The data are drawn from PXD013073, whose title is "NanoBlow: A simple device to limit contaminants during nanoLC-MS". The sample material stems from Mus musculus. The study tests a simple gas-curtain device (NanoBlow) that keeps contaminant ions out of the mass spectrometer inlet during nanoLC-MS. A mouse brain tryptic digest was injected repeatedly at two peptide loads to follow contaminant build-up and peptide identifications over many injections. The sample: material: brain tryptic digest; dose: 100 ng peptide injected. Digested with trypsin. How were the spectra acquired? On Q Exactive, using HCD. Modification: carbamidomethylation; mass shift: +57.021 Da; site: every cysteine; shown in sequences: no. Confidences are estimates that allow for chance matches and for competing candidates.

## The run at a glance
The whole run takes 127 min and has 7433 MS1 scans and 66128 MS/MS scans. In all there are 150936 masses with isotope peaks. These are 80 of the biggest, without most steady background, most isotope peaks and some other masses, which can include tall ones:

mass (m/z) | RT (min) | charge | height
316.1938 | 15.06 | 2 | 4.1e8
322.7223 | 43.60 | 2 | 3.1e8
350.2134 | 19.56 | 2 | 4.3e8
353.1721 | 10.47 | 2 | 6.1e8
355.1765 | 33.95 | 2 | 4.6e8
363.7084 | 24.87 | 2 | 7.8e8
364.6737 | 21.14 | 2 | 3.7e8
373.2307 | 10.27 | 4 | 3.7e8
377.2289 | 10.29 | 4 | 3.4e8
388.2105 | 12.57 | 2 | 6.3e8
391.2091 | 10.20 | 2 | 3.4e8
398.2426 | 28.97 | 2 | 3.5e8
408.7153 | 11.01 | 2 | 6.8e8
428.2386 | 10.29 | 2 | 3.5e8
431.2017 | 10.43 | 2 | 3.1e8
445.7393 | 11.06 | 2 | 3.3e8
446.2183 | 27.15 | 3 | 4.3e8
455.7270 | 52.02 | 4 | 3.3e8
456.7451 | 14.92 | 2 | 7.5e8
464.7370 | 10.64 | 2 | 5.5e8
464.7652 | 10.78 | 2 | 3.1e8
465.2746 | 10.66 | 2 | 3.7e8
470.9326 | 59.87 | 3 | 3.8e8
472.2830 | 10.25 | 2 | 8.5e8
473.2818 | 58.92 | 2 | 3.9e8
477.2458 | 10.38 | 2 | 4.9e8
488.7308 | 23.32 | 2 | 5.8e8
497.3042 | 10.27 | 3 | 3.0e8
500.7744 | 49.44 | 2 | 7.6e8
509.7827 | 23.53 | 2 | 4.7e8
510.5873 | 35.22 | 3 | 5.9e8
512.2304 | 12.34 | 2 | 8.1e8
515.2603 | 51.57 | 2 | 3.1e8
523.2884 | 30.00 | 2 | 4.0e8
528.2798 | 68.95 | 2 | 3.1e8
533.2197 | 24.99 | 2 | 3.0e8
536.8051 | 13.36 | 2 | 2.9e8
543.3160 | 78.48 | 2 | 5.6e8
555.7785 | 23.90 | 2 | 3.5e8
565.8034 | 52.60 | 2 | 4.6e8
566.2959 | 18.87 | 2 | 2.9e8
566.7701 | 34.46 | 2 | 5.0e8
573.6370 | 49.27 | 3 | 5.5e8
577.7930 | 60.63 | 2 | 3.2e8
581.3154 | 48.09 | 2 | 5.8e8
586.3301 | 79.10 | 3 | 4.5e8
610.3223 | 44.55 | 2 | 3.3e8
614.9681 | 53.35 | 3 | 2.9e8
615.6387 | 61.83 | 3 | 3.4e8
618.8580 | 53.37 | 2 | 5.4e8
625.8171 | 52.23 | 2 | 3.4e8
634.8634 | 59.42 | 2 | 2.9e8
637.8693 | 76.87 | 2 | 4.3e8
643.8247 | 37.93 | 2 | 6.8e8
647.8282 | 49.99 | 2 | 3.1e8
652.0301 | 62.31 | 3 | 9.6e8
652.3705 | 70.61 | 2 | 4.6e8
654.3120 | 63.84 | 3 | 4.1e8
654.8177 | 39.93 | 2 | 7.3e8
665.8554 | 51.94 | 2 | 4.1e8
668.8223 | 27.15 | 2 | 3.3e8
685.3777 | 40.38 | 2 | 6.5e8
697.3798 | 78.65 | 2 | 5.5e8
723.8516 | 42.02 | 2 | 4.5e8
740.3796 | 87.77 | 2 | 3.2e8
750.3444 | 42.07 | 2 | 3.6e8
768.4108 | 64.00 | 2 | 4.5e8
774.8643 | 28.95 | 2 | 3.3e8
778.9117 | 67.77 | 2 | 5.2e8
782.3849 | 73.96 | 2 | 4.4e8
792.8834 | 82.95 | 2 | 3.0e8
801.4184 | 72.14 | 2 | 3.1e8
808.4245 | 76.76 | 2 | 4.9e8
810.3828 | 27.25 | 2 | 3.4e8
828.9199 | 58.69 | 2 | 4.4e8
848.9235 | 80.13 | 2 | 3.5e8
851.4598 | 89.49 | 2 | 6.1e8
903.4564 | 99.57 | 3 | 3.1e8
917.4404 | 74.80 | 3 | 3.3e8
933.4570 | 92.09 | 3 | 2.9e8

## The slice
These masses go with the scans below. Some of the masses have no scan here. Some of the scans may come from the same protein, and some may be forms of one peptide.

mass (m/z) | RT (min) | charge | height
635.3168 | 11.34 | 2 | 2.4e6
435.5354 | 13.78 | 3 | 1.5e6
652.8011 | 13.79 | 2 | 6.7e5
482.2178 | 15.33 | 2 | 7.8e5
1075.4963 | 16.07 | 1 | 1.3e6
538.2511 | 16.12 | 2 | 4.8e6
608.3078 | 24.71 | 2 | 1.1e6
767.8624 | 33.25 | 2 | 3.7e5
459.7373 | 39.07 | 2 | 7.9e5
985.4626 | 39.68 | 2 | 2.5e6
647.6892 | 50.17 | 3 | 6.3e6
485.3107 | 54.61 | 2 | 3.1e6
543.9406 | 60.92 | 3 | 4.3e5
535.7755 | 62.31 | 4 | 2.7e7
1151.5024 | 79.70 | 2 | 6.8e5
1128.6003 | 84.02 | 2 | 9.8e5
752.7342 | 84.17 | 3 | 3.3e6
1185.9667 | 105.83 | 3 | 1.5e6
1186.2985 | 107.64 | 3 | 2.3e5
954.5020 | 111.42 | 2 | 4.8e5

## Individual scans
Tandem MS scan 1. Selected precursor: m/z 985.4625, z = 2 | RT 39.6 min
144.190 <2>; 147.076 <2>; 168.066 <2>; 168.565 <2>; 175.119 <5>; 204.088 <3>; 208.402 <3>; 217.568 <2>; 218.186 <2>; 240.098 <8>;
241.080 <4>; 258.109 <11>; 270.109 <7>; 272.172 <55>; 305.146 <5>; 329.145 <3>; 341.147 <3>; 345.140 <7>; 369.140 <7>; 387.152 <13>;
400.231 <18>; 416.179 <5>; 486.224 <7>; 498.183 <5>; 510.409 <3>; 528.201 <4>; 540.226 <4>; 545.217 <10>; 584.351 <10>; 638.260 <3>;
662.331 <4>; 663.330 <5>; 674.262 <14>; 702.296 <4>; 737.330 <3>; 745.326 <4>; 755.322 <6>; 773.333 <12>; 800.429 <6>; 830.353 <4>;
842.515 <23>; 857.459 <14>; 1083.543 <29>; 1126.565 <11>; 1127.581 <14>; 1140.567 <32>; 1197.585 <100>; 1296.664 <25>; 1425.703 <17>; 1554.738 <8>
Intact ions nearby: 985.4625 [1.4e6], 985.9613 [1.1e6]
Best candidate: ASEQEEVGGPEGSEALQPR
Reliability: firm, 99%
Source protein: Nucleolar protein 3 (Nol3, Q9D1X0)
Assigned peaks: y12 (1197.585), y2 (272.172), y11 (1140.567), y10 (1083.543), y13 (1296.664), y3 (400.231), y14 (1425.703), y8 (857.459), b6 (674.262), internal EQE (387.152), b7 (773.333), internal EQ (258.109), b5 (545.217), y5 (584.351), internal EQ-H2O (240.098), y15 (1554.738), internal QEEV (486.224), internal EQE-H2O (369.140), b3-H2O (270.109), internal SEQ (345.140), y7 (800.429), b7-H2O (755.322), b4 (416.179), y1 (175.119), b8 (830.353), b5-NH3 (528.201), internal GGPE (341.147)

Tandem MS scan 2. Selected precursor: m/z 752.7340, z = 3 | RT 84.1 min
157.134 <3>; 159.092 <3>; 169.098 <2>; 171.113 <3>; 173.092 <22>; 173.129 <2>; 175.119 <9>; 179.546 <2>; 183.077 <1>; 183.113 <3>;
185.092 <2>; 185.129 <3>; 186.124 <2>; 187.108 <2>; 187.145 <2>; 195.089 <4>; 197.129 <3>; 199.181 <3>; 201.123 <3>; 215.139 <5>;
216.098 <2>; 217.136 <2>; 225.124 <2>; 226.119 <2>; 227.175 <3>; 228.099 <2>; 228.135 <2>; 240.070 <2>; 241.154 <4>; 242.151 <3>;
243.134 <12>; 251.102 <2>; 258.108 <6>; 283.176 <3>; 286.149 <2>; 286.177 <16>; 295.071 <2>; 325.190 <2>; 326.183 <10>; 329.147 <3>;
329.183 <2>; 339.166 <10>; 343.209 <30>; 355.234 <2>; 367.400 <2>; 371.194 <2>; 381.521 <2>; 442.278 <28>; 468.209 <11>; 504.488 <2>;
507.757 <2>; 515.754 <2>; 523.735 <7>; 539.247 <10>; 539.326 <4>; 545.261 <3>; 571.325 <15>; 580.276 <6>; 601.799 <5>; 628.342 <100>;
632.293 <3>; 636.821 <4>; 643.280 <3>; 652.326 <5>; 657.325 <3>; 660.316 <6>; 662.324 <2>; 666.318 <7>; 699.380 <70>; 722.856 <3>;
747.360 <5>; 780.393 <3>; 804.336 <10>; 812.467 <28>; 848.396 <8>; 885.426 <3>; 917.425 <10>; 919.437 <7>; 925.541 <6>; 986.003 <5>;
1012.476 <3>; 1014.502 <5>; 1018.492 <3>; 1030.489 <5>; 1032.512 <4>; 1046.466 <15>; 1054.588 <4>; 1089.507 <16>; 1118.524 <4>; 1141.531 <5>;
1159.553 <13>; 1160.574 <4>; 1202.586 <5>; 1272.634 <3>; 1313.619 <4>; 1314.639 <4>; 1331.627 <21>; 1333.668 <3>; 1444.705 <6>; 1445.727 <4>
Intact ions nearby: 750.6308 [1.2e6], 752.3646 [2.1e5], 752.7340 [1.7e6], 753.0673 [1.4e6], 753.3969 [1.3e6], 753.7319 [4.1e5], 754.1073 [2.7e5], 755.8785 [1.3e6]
Best candidate: TALPTSGSSTGELELLAGEVPAR
Reliability: firm, 99%
Source protein: Epsin-1 (Epn1, Q80VP1)
Assigned peaks: b7 (628.342), y7 (699.380), y3 (343.209), y8 (812.467), y4 (442.278), b2 (173.092), b14 (1331.627), b12 (1089.507), b3 (286.177), y5 (571.325), internal EL (243.134), y3-NH3 (326.183), y1 (175.119), internal AGE (258.108), y9 (925.541), b15 (1444.705), y20++ (986.003), b13 (1202.586), internal EL-CO (215.139), b14-H2O (1313.619), y10 (1054.588), internal LAG (242.151), internal AL-CO (157.134), internal LL-CO (199.181), internal AL (185.129), internal LL (227.175), b10-H2O (885.426), internal VP (197.129), internal LAGE (371.194), internal LLAG (355.234), internal PA (169.098), internal EL-H2O (225.124)

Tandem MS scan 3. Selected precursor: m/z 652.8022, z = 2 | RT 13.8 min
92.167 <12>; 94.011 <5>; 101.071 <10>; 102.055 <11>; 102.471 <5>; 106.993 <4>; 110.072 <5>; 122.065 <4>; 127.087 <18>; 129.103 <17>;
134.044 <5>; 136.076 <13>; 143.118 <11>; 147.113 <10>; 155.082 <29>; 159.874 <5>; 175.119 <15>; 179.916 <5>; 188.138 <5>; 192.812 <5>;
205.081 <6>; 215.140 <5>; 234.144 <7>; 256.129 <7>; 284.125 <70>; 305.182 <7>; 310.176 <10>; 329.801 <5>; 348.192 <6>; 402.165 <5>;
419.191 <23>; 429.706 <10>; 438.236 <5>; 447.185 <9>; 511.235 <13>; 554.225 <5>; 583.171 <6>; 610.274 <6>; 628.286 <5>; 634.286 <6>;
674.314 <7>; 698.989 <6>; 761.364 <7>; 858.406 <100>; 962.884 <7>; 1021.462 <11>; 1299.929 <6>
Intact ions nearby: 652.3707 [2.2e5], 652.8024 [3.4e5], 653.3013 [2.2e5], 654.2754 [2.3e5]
Best candidate: GPEYPSSSTSHR
Reliability: firm, 99%
Source protein: ADP-ribosylation factor-binding protein GGA3 (Gga3, Q8BMI3)
Assigned peaks: y8 (858.406), b3 (284.125), b2 (155.082), a4 (419.191), a2 (127.087), y1 (175.119), y9++ (511.235), Y immonium (136.076), y9 (1021.462), E immonium (102.055), y8++ (429.706), b4 (447.185), y6 (674.314), a3 (256.129), y7 (761.364), H immonium (110.072)

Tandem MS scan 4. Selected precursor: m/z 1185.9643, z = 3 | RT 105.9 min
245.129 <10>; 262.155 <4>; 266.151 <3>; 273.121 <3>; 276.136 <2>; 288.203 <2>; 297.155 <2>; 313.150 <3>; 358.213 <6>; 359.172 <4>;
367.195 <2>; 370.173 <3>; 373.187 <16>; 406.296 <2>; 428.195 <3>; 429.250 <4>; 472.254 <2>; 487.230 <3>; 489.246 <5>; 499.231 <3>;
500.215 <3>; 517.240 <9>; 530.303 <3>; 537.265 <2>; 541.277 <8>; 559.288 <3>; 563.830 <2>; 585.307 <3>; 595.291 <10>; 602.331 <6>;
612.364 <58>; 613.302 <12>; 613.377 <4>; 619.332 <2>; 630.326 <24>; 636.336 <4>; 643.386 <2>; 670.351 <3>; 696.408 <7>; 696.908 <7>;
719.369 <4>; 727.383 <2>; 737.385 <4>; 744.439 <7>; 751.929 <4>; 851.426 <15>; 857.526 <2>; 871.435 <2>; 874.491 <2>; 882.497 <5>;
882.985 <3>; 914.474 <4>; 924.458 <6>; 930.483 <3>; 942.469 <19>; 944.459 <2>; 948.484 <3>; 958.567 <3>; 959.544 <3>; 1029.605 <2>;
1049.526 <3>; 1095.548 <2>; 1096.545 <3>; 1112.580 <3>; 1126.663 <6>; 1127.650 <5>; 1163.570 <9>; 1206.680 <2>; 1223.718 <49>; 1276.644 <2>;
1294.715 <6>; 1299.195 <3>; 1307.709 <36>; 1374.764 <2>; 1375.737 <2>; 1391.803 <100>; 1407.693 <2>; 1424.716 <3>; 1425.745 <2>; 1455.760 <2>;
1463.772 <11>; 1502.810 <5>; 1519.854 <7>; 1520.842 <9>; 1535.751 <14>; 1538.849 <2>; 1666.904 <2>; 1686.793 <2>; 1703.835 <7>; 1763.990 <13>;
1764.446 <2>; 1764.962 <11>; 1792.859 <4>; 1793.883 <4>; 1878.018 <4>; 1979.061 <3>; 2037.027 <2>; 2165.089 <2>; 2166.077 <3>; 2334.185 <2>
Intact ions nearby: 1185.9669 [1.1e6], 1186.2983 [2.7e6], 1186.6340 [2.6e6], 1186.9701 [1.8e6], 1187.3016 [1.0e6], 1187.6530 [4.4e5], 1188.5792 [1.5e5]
Best candidate: ASNPFLPSGAPPTGPSVTNPFQPAPPATLTLNQLR
Reliability: firm, 99%
Source protein: Epsin-1 (Epn1, Q80VP1)
Assigned peaks: y13 (1391.803), y11++ (612.364), y11 (1223.718), y25++ (1307.709), b6 (630.326), b10 (942.469), internal PFQ (373.187), y16 (1763.990), b6-NH3 (613.302), y29++ (1463.772), a3 (245.129), b5 (517.240), internal PFQPA (541.277), y13++ 13C (696.908), y14 (1519.854), y6 (744.439), y13++ (696.408), y10 (1126.663), a6 (602.331), b10-H2O (924.458), internal PFL (358.213), y16++ (882.497), a5 (489.246), y14-NH3 (1502.810), internal NPF (359.172), y14-NH3++ (751.929), y17 (1878.018), a10 (914.474), b19 (1792.859), y8 (958.567), b4 (370.173), b3 (273.121), b22 13C (2166.077), b5-H2O (499.231), y18 (1979.061), internal TNP (313.150), internal NPFQ (487.230), y4 (530.303), internal APP (266.151), y25-NH3++ (1299.195), b5-NH3 (500.215), y11-NH3 (1206.680), b21 (2037.027), y15 (1666.904), y5 (643.386), y9 (1029.605), internal PPTGPS (537.265), internal FQ (276.136), b22 (2165.089), y13-NH3 (1374.764), internal QPA (297.155), y7 (857.526), y10++ (563.830), b9 (871.435), b14-H2O (1276.644), y2 (288.203), b7 (727.383), internal NPFL (472.254)

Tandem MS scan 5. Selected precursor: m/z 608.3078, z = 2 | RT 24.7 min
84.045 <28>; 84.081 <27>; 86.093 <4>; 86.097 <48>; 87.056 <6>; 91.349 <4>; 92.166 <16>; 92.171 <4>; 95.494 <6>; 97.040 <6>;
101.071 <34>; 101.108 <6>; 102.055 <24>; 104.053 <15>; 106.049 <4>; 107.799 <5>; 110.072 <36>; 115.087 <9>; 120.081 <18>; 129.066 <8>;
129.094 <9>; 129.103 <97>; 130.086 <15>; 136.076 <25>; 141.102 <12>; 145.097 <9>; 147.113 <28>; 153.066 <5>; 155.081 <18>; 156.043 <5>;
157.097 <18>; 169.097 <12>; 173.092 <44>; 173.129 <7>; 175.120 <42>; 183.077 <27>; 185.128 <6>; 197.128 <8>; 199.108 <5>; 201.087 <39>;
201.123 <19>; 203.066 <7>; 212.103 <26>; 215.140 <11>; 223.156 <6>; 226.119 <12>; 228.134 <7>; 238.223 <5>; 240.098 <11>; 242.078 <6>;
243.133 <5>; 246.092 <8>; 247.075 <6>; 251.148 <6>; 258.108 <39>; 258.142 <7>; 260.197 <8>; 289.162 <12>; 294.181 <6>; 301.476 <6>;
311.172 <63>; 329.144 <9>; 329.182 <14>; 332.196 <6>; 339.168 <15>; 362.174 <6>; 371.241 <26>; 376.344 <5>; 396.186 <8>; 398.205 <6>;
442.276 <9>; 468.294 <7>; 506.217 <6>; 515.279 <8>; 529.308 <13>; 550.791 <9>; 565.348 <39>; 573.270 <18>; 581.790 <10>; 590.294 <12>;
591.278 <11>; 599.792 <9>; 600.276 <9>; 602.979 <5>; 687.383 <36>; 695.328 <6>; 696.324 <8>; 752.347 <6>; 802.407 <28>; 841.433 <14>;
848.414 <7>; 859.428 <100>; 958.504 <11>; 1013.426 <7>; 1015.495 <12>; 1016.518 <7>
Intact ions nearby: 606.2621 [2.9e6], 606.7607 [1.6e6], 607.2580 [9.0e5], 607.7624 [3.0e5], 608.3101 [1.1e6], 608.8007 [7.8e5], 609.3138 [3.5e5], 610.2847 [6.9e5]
Best candidate: EAGVGN(deam)GTSAPVR
Reliability: firm, 99%
Source protein: m7GpppX diphosphatase (Dcps, Q9DAR7)
Assigned peaks: y9 (859.428), a2 (173.092), y1 (175.120), b2 (201.087), b3 (258.108), y7 (687.383), E-H2O immonium (84.045), y8 (802.407), b2-H2O (183.077), y3 (371.241), a1 (102.055), b4-H2O (339.168), y5 (529.308), b3-H2O (240.098), y10 (958.504), internal GVGN(deam) (329.144), y4 (442.276), precursor-NH3++ (599.792), b5-H2O (396.186), internal AGV (228.134)

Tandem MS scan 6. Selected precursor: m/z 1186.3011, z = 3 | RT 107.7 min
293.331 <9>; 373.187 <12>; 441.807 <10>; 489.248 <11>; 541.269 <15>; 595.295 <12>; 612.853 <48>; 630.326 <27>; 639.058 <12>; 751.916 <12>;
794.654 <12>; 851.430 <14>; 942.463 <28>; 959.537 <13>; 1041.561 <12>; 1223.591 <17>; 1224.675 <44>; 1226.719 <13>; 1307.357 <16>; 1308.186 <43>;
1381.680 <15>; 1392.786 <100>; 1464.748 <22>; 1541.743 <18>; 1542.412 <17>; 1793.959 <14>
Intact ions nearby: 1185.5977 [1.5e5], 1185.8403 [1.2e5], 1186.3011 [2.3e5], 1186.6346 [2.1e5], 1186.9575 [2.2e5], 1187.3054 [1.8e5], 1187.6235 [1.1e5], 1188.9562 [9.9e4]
Best candidate: ASNPFLPSGAPPTGPSVTNPFQPAPPATLTLN(deam)QLR
Reliability: tentative, 40%
Could also be: ASNPFLPSGAPPTGPSVTNPFQPAPPATLTLNQ(deam)LR [speculative, 15%]
Source protein: Epsin-1 (Epn1, Q80VP1), if the peptide is right
Assigned peaks for the first candidate: y13 (1392.786), y11++ (612.853), y11 (1224.675), y25++ (1308.186), b10 (942.463), b6 (630.326), y8 (959.537), y14-H2O++ (751.916), internal PFQ (373.187)

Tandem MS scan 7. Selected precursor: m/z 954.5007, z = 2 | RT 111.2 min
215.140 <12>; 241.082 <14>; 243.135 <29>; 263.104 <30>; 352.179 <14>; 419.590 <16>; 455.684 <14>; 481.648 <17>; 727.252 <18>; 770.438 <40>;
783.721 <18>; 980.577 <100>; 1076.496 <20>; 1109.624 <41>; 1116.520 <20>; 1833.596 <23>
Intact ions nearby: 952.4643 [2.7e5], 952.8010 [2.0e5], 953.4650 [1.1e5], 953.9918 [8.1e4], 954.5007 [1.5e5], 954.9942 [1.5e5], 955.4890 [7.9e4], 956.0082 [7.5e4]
Best candidate: DFFFELEPLPGAVEAVK
Reliability: good, 90%
Source protein: 5'(3')-deoxyribonucleotidase, mitochondrial (Nt5m, Q8VCE6)
Assigned peaks: y10 (980.577), y11 (1109.624), y8 (770.438), b2 (263.104), internal EL (243.135), internal EL-CO (215.140)

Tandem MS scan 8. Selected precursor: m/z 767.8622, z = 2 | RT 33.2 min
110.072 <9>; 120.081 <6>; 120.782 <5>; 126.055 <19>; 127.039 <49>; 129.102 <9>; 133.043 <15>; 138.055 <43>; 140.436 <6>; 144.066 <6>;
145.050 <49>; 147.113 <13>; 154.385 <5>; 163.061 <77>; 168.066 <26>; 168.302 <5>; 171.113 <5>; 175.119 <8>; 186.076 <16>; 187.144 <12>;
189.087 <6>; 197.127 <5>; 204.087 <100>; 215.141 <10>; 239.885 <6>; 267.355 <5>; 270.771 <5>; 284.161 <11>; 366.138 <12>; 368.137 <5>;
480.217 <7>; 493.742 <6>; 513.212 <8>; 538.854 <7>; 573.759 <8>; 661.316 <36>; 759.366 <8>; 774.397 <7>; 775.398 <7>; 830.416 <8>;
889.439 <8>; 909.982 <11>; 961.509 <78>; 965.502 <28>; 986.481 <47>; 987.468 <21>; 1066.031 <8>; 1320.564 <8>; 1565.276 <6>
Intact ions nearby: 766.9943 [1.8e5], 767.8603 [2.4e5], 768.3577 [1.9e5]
Best candidate: LTSSCPDLPSQSDK
Reliability: firm, 99%
Source protein: Syntaxin-17 (Stx17, Q9D0I4)
Assigned peaks: y9 (986.481), y6 (661.316), C(cam) immonium (133.043), y1 (147.113), a2 (187.144), b3-H2O (284.161), b2 (215.141), y1-H2O (129.102), y10++ (573.759), y12 (1320.564), y8 (889.439), y7 (774.397), y9++ (493.742), b2-H2O (197.127)

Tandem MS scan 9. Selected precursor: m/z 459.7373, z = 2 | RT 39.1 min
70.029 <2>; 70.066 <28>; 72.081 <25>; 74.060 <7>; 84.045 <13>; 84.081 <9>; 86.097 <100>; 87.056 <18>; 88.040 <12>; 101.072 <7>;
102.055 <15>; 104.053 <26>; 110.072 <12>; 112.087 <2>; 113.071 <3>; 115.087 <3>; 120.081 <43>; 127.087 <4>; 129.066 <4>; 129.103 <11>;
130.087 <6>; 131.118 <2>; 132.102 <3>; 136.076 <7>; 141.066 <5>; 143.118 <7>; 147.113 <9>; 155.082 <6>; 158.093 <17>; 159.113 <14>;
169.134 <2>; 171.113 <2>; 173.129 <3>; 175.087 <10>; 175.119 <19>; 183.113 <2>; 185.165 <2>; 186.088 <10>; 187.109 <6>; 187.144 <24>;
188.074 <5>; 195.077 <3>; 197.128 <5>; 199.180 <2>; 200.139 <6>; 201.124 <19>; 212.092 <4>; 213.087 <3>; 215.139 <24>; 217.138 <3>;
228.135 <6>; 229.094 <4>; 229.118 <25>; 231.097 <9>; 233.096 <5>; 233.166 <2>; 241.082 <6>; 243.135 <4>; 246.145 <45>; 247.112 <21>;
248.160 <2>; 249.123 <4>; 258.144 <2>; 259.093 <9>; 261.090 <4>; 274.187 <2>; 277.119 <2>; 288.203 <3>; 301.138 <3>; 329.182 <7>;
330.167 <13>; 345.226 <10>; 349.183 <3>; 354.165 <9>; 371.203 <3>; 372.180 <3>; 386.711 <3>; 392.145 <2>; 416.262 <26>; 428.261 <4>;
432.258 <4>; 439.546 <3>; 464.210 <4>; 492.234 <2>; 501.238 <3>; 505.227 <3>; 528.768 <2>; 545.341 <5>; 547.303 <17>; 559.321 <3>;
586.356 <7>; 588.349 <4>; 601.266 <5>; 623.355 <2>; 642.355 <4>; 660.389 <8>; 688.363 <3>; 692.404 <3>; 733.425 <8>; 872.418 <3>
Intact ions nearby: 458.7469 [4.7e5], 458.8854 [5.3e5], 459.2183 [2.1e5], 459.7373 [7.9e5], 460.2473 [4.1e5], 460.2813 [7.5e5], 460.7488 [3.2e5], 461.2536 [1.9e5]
Best candidate: EELMAAVR
Reliability: good, 90%
Source protein: 26S proteasome non-ATPase regulatory subunit 6 (Psmd6, Q99JI4)
Assigned peaks: L/I immonium (86.097), M immonium (104.053), y4 (416.262), V immonium (72.081), y1 (175.119), y5 (547.303), y1-NH3 (158.093), a1 (102.055), E-H2O immonium (84.045), y3 (345.226), a2 (231.097), b2 (259.093), b3-H2O (354.165), y6 (660.389), b2-H2O (241.082), b3 (372.180), y2 (274.187), R-NH3 immonium (112.087)

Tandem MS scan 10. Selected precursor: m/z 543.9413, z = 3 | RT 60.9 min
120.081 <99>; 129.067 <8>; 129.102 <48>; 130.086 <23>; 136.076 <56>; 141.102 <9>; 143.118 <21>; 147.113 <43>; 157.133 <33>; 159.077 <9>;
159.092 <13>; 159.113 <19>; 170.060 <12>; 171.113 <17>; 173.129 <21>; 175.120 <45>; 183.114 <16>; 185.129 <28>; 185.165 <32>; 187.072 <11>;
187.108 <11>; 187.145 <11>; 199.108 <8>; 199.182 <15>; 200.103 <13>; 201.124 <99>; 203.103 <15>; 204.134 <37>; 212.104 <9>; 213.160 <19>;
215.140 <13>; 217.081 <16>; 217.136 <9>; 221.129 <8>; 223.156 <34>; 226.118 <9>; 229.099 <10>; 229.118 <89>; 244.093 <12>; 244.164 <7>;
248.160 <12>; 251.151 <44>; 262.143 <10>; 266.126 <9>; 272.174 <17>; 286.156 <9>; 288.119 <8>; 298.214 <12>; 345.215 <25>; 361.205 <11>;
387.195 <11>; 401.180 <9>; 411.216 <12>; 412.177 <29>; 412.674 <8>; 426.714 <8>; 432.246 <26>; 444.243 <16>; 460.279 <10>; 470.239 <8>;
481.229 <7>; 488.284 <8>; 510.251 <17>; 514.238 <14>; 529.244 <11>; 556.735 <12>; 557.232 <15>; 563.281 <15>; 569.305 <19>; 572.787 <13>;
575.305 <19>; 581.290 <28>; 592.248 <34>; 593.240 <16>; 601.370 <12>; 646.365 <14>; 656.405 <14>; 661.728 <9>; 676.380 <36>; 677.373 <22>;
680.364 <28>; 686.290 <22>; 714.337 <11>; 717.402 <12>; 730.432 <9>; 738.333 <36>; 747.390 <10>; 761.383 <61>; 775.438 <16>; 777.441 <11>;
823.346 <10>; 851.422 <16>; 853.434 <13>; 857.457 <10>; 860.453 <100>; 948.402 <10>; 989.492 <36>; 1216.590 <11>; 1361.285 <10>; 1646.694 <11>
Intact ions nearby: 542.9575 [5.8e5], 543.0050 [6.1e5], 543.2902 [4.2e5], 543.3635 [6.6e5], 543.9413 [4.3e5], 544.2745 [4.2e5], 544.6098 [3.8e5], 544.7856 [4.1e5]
Best candidate: HLYDFTGNLHLDGK
Reliability: firm, 99%
Source protein: Phospholipid-transporting ATPase IB (Atp8a2, P98200)
Assigned peaks: F immonium (120.081), Y immonium (136.076), y1-H2O (129.102), b2 (251.151), y1 (147.113), y2 (204.134), a2 (223.156), y4 (432.246), y1-NH3 (130.086), y5 (569.305), y11 (1216.590), y2-NH3 (187.108), b4 (529.244)

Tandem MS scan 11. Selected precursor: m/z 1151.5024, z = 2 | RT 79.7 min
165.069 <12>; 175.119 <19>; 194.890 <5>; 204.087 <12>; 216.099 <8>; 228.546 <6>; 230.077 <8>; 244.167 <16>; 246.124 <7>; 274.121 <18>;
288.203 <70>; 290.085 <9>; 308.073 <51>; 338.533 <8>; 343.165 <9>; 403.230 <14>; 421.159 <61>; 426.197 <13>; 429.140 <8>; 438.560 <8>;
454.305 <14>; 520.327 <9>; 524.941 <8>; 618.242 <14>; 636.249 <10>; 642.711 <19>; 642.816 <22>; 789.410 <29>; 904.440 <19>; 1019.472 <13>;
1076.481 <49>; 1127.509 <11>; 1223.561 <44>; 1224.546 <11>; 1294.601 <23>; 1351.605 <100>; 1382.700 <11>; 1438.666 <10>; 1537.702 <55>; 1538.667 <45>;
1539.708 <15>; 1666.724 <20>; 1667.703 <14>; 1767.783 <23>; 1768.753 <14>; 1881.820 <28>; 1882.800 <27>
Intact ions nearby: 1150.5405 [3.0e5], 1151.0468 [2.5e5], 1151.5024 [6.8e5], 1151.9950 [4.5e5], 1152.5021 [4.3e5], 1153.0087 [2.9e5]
Best candidate: M(ox)CINTEWGAFGDDGSLEDIR
Reliability: firm, 99%
Source protein: Hexokinase-1 (Hk1, P17710)
Assigned peaks: y13 (1351.605), y2 (288.203), b3 (421.159), y14 (1537.702), b2 (308.073), y10 (1076.481), y11 (1223.561), y7 (789.410), y17 (1881.820), y16 (1767.783), y12 (1294.601), y15 (1666.724), y1 (175.119), y8 (904.440), internal CI (274.121), y3 (403.230), b5-H2O (618.242), y9 (1019.472), b5 (636.249), internal NT (216.099)

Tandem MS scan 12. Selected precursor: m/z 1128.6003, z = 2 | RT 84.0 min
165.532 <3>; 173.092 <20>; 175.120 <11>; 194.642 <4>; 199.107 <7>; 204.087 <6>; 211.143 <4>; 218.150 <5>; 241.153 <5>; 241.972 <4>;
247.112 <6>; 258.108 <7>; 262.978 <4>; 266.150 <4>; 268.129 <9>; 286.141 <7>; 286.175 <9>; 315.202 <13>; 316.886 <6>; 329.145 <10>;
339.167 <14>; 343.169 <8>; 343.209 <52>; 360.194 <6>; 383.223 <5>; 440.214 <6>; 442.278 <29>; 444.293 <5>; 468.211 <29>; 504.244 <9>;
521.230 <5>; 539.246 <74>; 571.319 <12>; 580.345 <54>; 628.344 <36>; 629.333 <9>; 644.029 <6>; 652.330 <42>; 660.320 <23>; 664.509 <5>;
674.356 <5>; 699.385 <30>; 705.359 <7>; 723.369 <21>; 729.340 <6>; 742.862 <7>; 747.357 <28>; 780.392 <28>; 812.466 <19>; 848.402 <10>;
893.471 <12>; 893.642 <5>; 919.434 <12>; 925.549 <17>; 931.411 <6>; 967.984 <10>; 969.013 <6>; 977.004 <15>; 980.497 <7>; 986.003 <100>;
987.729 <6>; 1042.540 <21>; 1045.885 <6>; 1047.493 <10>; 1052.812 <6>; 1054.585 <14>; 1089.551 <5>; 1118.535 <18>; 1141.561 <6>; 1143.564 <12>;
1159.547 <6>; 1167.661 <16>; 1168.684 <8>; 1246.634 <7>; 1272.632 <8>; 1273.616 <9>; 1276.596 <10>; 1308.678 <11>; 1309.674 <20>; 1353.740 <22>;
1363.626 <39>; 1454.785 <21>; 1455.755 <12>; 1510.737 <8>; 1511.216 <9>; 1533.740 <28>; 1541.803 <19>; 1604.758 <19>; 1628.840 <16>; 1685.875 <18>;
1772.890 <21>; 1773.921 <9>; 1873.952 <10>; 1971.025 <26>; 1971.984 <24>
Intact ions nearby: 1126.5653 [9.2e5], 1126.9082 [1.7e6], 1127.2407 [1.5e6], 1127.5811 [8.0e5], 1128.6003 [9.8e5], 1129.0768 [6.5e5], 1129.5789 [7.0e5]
The same neutral mass as scan 2, at another charge and at about the same time. Recurring here: scan 2's y1, y3, y4, y7, y8, y9, y10 and y20++.
Best candidate: TALPTSGSSTGELELLAGEVPAR
Reliability: firm, 99%
Source protein: Epsin-1 (Epn1, Q80VP1)
Assigned peaks: y20++ (986.003), y3 (343.209), y6 (628.344), y7 (699.385), y4 (442.278), y20 (1971.025), y13 (1353.740), y18 (1772.890), y21++ (1042.540), y14 (1454.785), b2 (173.092), y15 (1541.803), y8 (812.466), b18 (1685.875), y9 (925.549), b17 (1628.840), y11 (1167.661), y20-H2O++ (977.004), y10 (1054.585), b6 (571.319), y1 (175.120), y19 (1873.952), b3 (286.175), internal PTS-H2O (268.129), internal AGE (258.108), internal PTS (286.141), b4 (383.223)

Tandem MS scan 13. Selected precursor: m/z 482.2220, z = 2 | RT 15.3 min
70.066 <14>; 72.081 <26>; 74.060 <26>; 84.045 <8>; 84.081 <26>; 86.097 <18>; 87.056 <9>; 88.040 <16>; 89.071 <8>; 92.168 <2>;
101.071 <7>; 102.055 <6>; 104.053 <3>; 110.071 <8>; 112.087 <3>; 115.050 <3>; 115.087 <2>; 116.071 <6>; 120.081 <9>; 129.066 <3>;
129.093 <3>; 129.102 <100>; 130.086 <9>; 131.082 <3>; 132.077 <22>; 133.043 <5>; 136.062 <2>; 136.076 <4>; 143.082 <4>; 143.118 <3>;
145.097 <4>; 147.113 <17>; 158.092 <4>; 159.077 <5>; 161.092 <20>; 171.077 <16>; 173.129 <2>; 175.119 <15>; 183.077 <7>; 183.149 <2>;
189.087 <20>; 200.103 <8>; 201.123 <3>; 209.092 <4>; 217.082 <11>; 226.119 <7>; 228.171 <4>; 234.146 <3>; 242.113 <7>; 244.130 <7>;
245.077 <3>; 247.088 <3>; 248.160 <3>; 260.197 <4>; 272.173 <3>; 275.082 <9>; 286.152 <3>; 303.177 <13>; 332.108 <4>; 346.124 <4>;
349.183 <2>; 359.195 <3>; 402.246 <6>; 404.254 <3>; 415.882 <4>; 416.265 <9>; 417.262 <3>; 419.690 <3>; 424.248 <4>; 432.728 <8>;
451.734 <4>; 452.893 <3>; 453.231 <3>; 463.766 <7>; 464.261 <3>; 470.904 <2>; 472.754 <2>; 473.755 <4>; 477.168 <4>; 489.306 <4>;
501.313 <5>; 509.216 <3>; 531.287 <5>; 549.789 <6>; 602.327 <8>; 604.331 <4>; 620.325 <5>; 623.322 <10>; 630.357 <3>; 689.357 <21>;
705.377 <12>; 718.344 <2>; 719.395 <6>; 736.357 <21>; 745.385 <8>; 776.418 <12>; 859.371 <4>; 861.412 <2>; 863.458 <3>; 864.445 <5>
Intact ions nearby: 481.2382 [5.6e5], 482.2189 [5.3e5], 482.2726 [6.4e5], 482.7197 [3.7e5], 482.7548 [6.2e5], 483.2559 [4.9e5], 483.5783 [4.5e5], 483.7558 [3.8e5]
Best candidate: NCSADLGAR
Reliability: good, 90%
Source protein: Plexin-B1 (Plxnb1, Q8CJH3)
Assigned peaks: y7 (689.357), L/I immonium (86.097), D immonium (88.040), y1 (175.119), y3 (303.177), a1 (87.056), b2 (275.082), y4 (416.265), y6 (602.327), y5 (531.287), C(cam) immonium (133.043), y1-NH3 (158.092), R-NH3 immonium (112.087), y3-NH3 (286.152), a2 (247.088)
Apparently also in the isolation window: TSATDLQTK (2+, m/z 482.76): y1 (147.113), b2 (189.087), y2 (248.160), y4 (489.306), y5 (604.331), y6 (705.377), y7 (776.418)

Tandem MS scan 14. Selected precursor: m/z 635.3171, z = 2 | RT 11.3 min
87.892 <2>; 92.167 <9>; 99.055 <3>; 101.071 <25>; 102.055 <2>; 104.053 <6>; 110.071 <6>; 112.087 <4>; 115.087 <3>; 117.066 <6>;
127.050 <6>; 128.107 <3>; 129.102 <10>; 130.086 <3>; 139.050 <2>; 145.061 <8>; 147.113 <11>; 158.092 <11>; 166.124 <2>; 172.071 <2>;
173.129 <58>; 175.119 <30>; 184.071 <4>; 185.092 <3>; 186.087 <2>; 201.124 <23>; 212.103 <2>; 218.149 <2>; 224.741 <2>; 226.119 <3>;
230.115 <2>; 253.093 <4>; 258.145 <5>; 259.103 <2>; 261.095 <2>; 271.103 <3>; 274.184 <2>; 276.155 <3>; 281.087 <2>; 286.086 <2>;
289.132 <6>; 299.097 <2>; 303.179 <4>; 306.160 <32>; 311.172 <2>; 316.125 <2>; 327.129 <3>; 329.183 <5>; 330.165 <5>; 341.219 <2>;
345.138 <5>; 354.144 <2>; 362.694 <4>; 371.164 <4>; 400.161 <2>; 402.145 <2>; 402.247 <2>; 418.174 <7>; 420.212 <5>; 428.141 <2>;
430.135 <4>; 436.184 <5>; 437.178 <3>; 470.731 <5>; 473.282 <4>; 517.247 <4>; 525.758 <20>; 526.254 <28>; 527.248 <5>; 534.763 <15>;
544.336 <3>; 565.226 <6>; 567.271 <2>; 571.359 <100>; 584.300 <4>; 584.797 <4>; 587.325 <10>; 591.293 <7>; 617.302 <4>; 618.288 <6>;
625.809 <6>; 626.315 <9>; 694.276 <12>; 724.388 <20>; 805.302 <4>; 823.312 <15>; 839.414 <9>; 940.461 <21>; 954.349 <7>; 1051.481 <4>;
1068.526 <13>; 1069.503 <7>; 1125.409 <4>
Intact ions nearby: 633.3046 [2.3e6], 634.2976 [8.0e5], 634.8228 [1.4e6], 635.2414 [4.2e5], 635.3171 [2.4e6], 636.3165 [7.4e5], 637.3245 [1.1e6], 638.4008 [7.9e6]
Best candidate: TVQTDHNAVQR at M+1
Reliability: good, 90%
Source protein: AP-1 complex subunit gamma-1 (Ap1g1, P22892)
Assigned peaks: a2 (173.129), y1 (175.119), y9-NH3++ (526.254), Q immonium (101.071), b2 (201.124), y8 (940.461), y6 (724.388), y9-H2O++ (525.758), y9++ (534.763), y9 (1068.526), y1-NH3 (158.092), y5 (587.325), y7 (839.414), precursor-NH3++ (626.315), H immonium (110.071), precursor-H2O++ (625.809), b5-H2O (527.248), y8++ (470.731), y7++ (420.212), b3 (329.183), y9-NH3 (1051.481), y10++ 13C (584.797), internal DH (253.093), y2 (303.179), y6++ (362.694), R-NH3 immonium (112.087), y10++ (584.300), y4 (473.282), internal NA (186.087), internal QT-H2O (212.103), internal QT (230.115), b3-H2O (311.172), y3 (402.247), internal TDH (354.144)

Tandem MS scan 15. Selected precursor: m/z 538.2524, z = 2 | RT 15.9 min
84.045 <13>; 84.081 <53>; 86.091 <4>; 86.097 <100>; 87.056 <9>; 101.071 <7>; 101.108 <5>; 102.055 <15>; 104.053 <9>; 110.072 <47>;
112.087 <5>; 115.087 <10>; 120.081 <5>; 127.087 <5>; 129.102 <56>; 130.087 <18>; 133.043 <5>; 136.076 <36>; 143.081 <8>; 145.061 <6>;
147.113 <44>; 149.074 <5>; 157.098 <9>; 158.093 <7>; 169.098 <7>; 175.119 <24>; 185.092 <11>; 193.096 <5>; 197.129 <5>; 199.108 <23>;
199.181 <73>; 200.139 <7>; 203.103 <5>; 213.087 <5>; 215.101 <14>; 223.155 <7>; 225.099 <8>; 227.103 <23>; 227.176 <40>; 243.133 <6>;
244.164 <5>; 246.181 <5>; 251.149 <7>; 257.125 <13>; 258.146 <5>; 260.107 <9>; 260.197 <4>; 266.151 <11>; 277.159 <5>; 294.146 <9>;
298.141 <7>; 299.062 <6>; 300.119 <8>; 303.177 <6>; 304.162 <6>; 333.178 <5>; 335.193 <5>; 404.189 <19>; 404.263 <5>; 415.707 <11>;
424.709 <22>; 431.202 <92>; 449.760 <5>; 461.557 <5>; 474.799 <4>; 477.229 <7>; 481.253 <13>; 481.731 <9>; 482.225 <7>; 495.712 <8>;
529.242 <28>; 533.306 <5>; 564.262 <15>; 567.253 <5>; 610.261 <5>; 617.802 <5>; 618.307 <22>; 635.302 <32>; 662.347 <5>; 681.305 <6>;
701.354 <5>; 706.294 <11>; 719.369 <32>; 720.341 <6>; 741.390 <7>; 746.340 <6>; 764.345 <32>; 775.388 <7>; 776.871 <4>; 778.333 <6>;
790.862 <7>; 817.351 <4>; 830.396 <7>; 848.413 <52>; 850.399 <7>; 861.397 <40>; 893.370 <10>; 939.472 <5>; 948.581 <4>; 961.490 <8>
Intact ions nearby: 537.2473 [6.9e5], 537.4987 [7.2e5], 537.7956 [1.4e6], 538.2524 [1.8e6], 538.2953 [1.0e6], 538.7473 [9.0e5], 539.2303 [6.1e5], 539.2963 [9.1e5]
Best candidate: (ac)-ATPEASGSGEK
Reliability: firm, 99%
Source protein: Cytochrome b5 type B (Cyb5b, Q9CQX2)
Assigned peaks: y9++ (431.202), y1-H2O (129.102), K-NH3 immonium (84.081), y1 (147.113), y9 (861.397), y7 (635.302), y8 (764.345), precursor-H2O++ (529.242), y1-NH3 (130.087), y6 (564.262), E immonium (102.055), b2 (215.101), E-H2O immonium (84.045), b3-H2O (294.146), y10++ (481.731), internal PEA (298.141), y5 (477.229), y8-H2O (746.340), y3 (333.178), K immonium (101.108), y2-H2O (258.146)

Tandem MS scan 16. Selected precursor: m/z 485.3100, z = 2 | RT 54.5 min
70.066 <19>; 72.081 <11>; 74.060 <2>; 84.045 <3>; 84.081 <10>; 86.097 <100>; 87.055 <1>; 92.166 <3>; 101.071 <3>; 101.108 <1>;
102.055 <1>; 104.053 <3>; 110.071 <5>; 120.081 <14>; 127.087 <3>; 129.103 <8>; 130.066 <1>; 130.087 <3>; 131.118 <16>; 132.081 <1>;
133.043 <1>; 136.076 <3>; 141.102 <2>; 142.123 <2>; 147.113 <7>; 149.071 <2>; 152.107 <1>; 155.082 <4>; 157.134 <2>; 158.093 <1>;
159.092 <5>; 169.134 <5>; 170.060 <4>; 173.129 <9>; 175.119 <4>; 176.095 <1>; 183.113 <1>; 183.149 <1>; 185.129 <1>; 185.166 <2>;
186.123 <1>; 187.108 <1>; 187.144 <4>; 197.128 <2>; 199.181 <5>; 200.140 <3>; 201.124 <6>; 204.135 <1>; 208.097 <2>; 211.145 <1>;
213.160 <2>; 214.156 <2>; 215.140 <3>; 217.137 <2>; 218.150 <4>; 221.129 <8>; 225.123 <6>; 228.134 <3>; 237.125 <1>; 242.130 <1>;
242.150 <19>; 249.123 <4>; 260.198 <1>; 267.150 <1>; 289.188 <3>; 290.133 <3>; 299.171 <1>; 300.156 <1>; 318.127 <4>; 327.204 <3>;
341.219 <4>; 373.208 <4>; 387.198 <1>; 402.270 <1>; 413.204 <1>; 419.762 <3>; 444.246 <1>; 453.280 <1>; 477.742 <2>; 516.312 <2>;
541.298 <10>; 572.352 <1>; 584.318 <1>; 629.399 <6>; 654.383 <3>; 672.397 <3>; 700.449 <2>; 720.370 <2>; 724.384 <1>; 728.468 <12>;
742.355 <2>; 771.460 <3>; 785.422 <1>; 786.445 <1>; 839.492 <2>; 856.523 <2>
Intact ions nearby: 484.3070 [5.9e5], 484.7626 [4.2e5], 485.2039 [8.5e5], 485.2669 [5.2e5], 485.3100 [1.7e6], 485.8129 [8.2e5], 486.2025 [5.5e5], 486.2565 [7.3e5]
Best candidate: LQVINLAAK
Reliability: firm, 99%
Source protein: AP-3 complex subunit beta-2 (Ap3b2, Q9JME5)
Assigned peaks: L/I immonium (86.097), b2 (242.150), y7 (728.468), V immonium (72.081), K-NH3 immonium (84.081), y1-H2O (129.103), y1 (147.113), y6 (629.399), y2-NH3 (201.124), b2-NH3 (225.123), y2 (218.150), b3 (341.219), y1-NH3 (130.087), Q-NH3 immonium (84.045), internal VIN (327.204), internal QV (228.134), y3 (289.188), Q immonium (101.071), y2-H2O (200.140), internal VI-CO (185.166), internal LA-CO (157.134), y5 (516.312), y8-NH3 (839.492), internal VI (213.160), a2 (214.156), y8 (856.523), internal NLA (299.171), internal LA (185.129), N immonium (87.055), y4 (402.270), K immonium (101.108)

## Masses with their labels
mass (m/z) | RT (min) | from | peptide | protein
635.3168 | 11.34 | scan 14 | TVQTDHNAVQR at M+1 | Ap1g1
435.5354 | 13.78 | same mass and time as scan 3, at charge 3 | GPEYPSSSTSHR | Gga3
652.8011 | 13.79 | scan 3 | GPEYPSSSTSHR | Gga3
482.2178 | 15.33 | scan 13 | NCSADLGAR | Plxnb1
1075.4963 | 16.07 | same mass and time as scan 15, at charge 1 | (ac)-ATPEASGSGEK | Cyb5b
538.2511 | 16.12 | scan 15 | (ac)-ATPEASGSGEK | Cyb5b
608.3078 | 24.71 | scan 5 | EAGVGN(deam)GTSAPVR | Dcps
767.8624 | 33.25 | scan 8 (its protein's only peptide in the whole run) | LTSSCPDLPSQSDK | Stx17 (rests on one peptide)
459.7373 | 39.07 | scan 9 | EELMAAVR | Psmd6
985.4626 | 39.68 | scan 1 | ASEQEEVGGPEGSEALQPR | Nol3
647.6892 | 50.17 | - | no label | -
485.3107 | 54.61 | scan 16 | LQVINLAAK | Ap3b2
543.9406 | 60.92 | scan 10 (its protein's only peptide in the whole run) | HLYDFTGNLHLDGK | Atp8a2 (rests on one peptide)
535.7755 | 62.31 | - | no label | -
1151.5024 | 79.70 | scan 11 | M(ox)CINTEWGAFGDDGSLEDIR | Hk1
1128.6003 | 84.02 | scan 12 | TALPTSGSSTGELELLAGEVPAR | Epn1
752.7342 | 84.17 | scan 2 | TALPTSGSSTGELELLAGEVPAR | Epn1
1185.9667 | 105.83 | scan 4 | ASNPFLPSGAPPTGPSVTNPFQPAPPATLTLNQLR | Epn1
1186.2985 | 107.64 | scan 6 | ASNPFLPSGAPPTGPSVTNPFQPAPPATLTLN(deam)QLR (only a guess) | Epn1, if the peptide is right
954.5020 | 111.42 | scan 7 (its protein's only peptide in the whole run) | DFFFELEPLPGAVEAVK | Nt5m (rests on one peptide)

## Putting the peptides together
- Scans 2, 4 and 12: 2 peptides of Epsin-1 (Epn1, Q80VP1). These scans cover residues 411-433 and 499-533 of its 575 residues. Scan 6 may belong here too.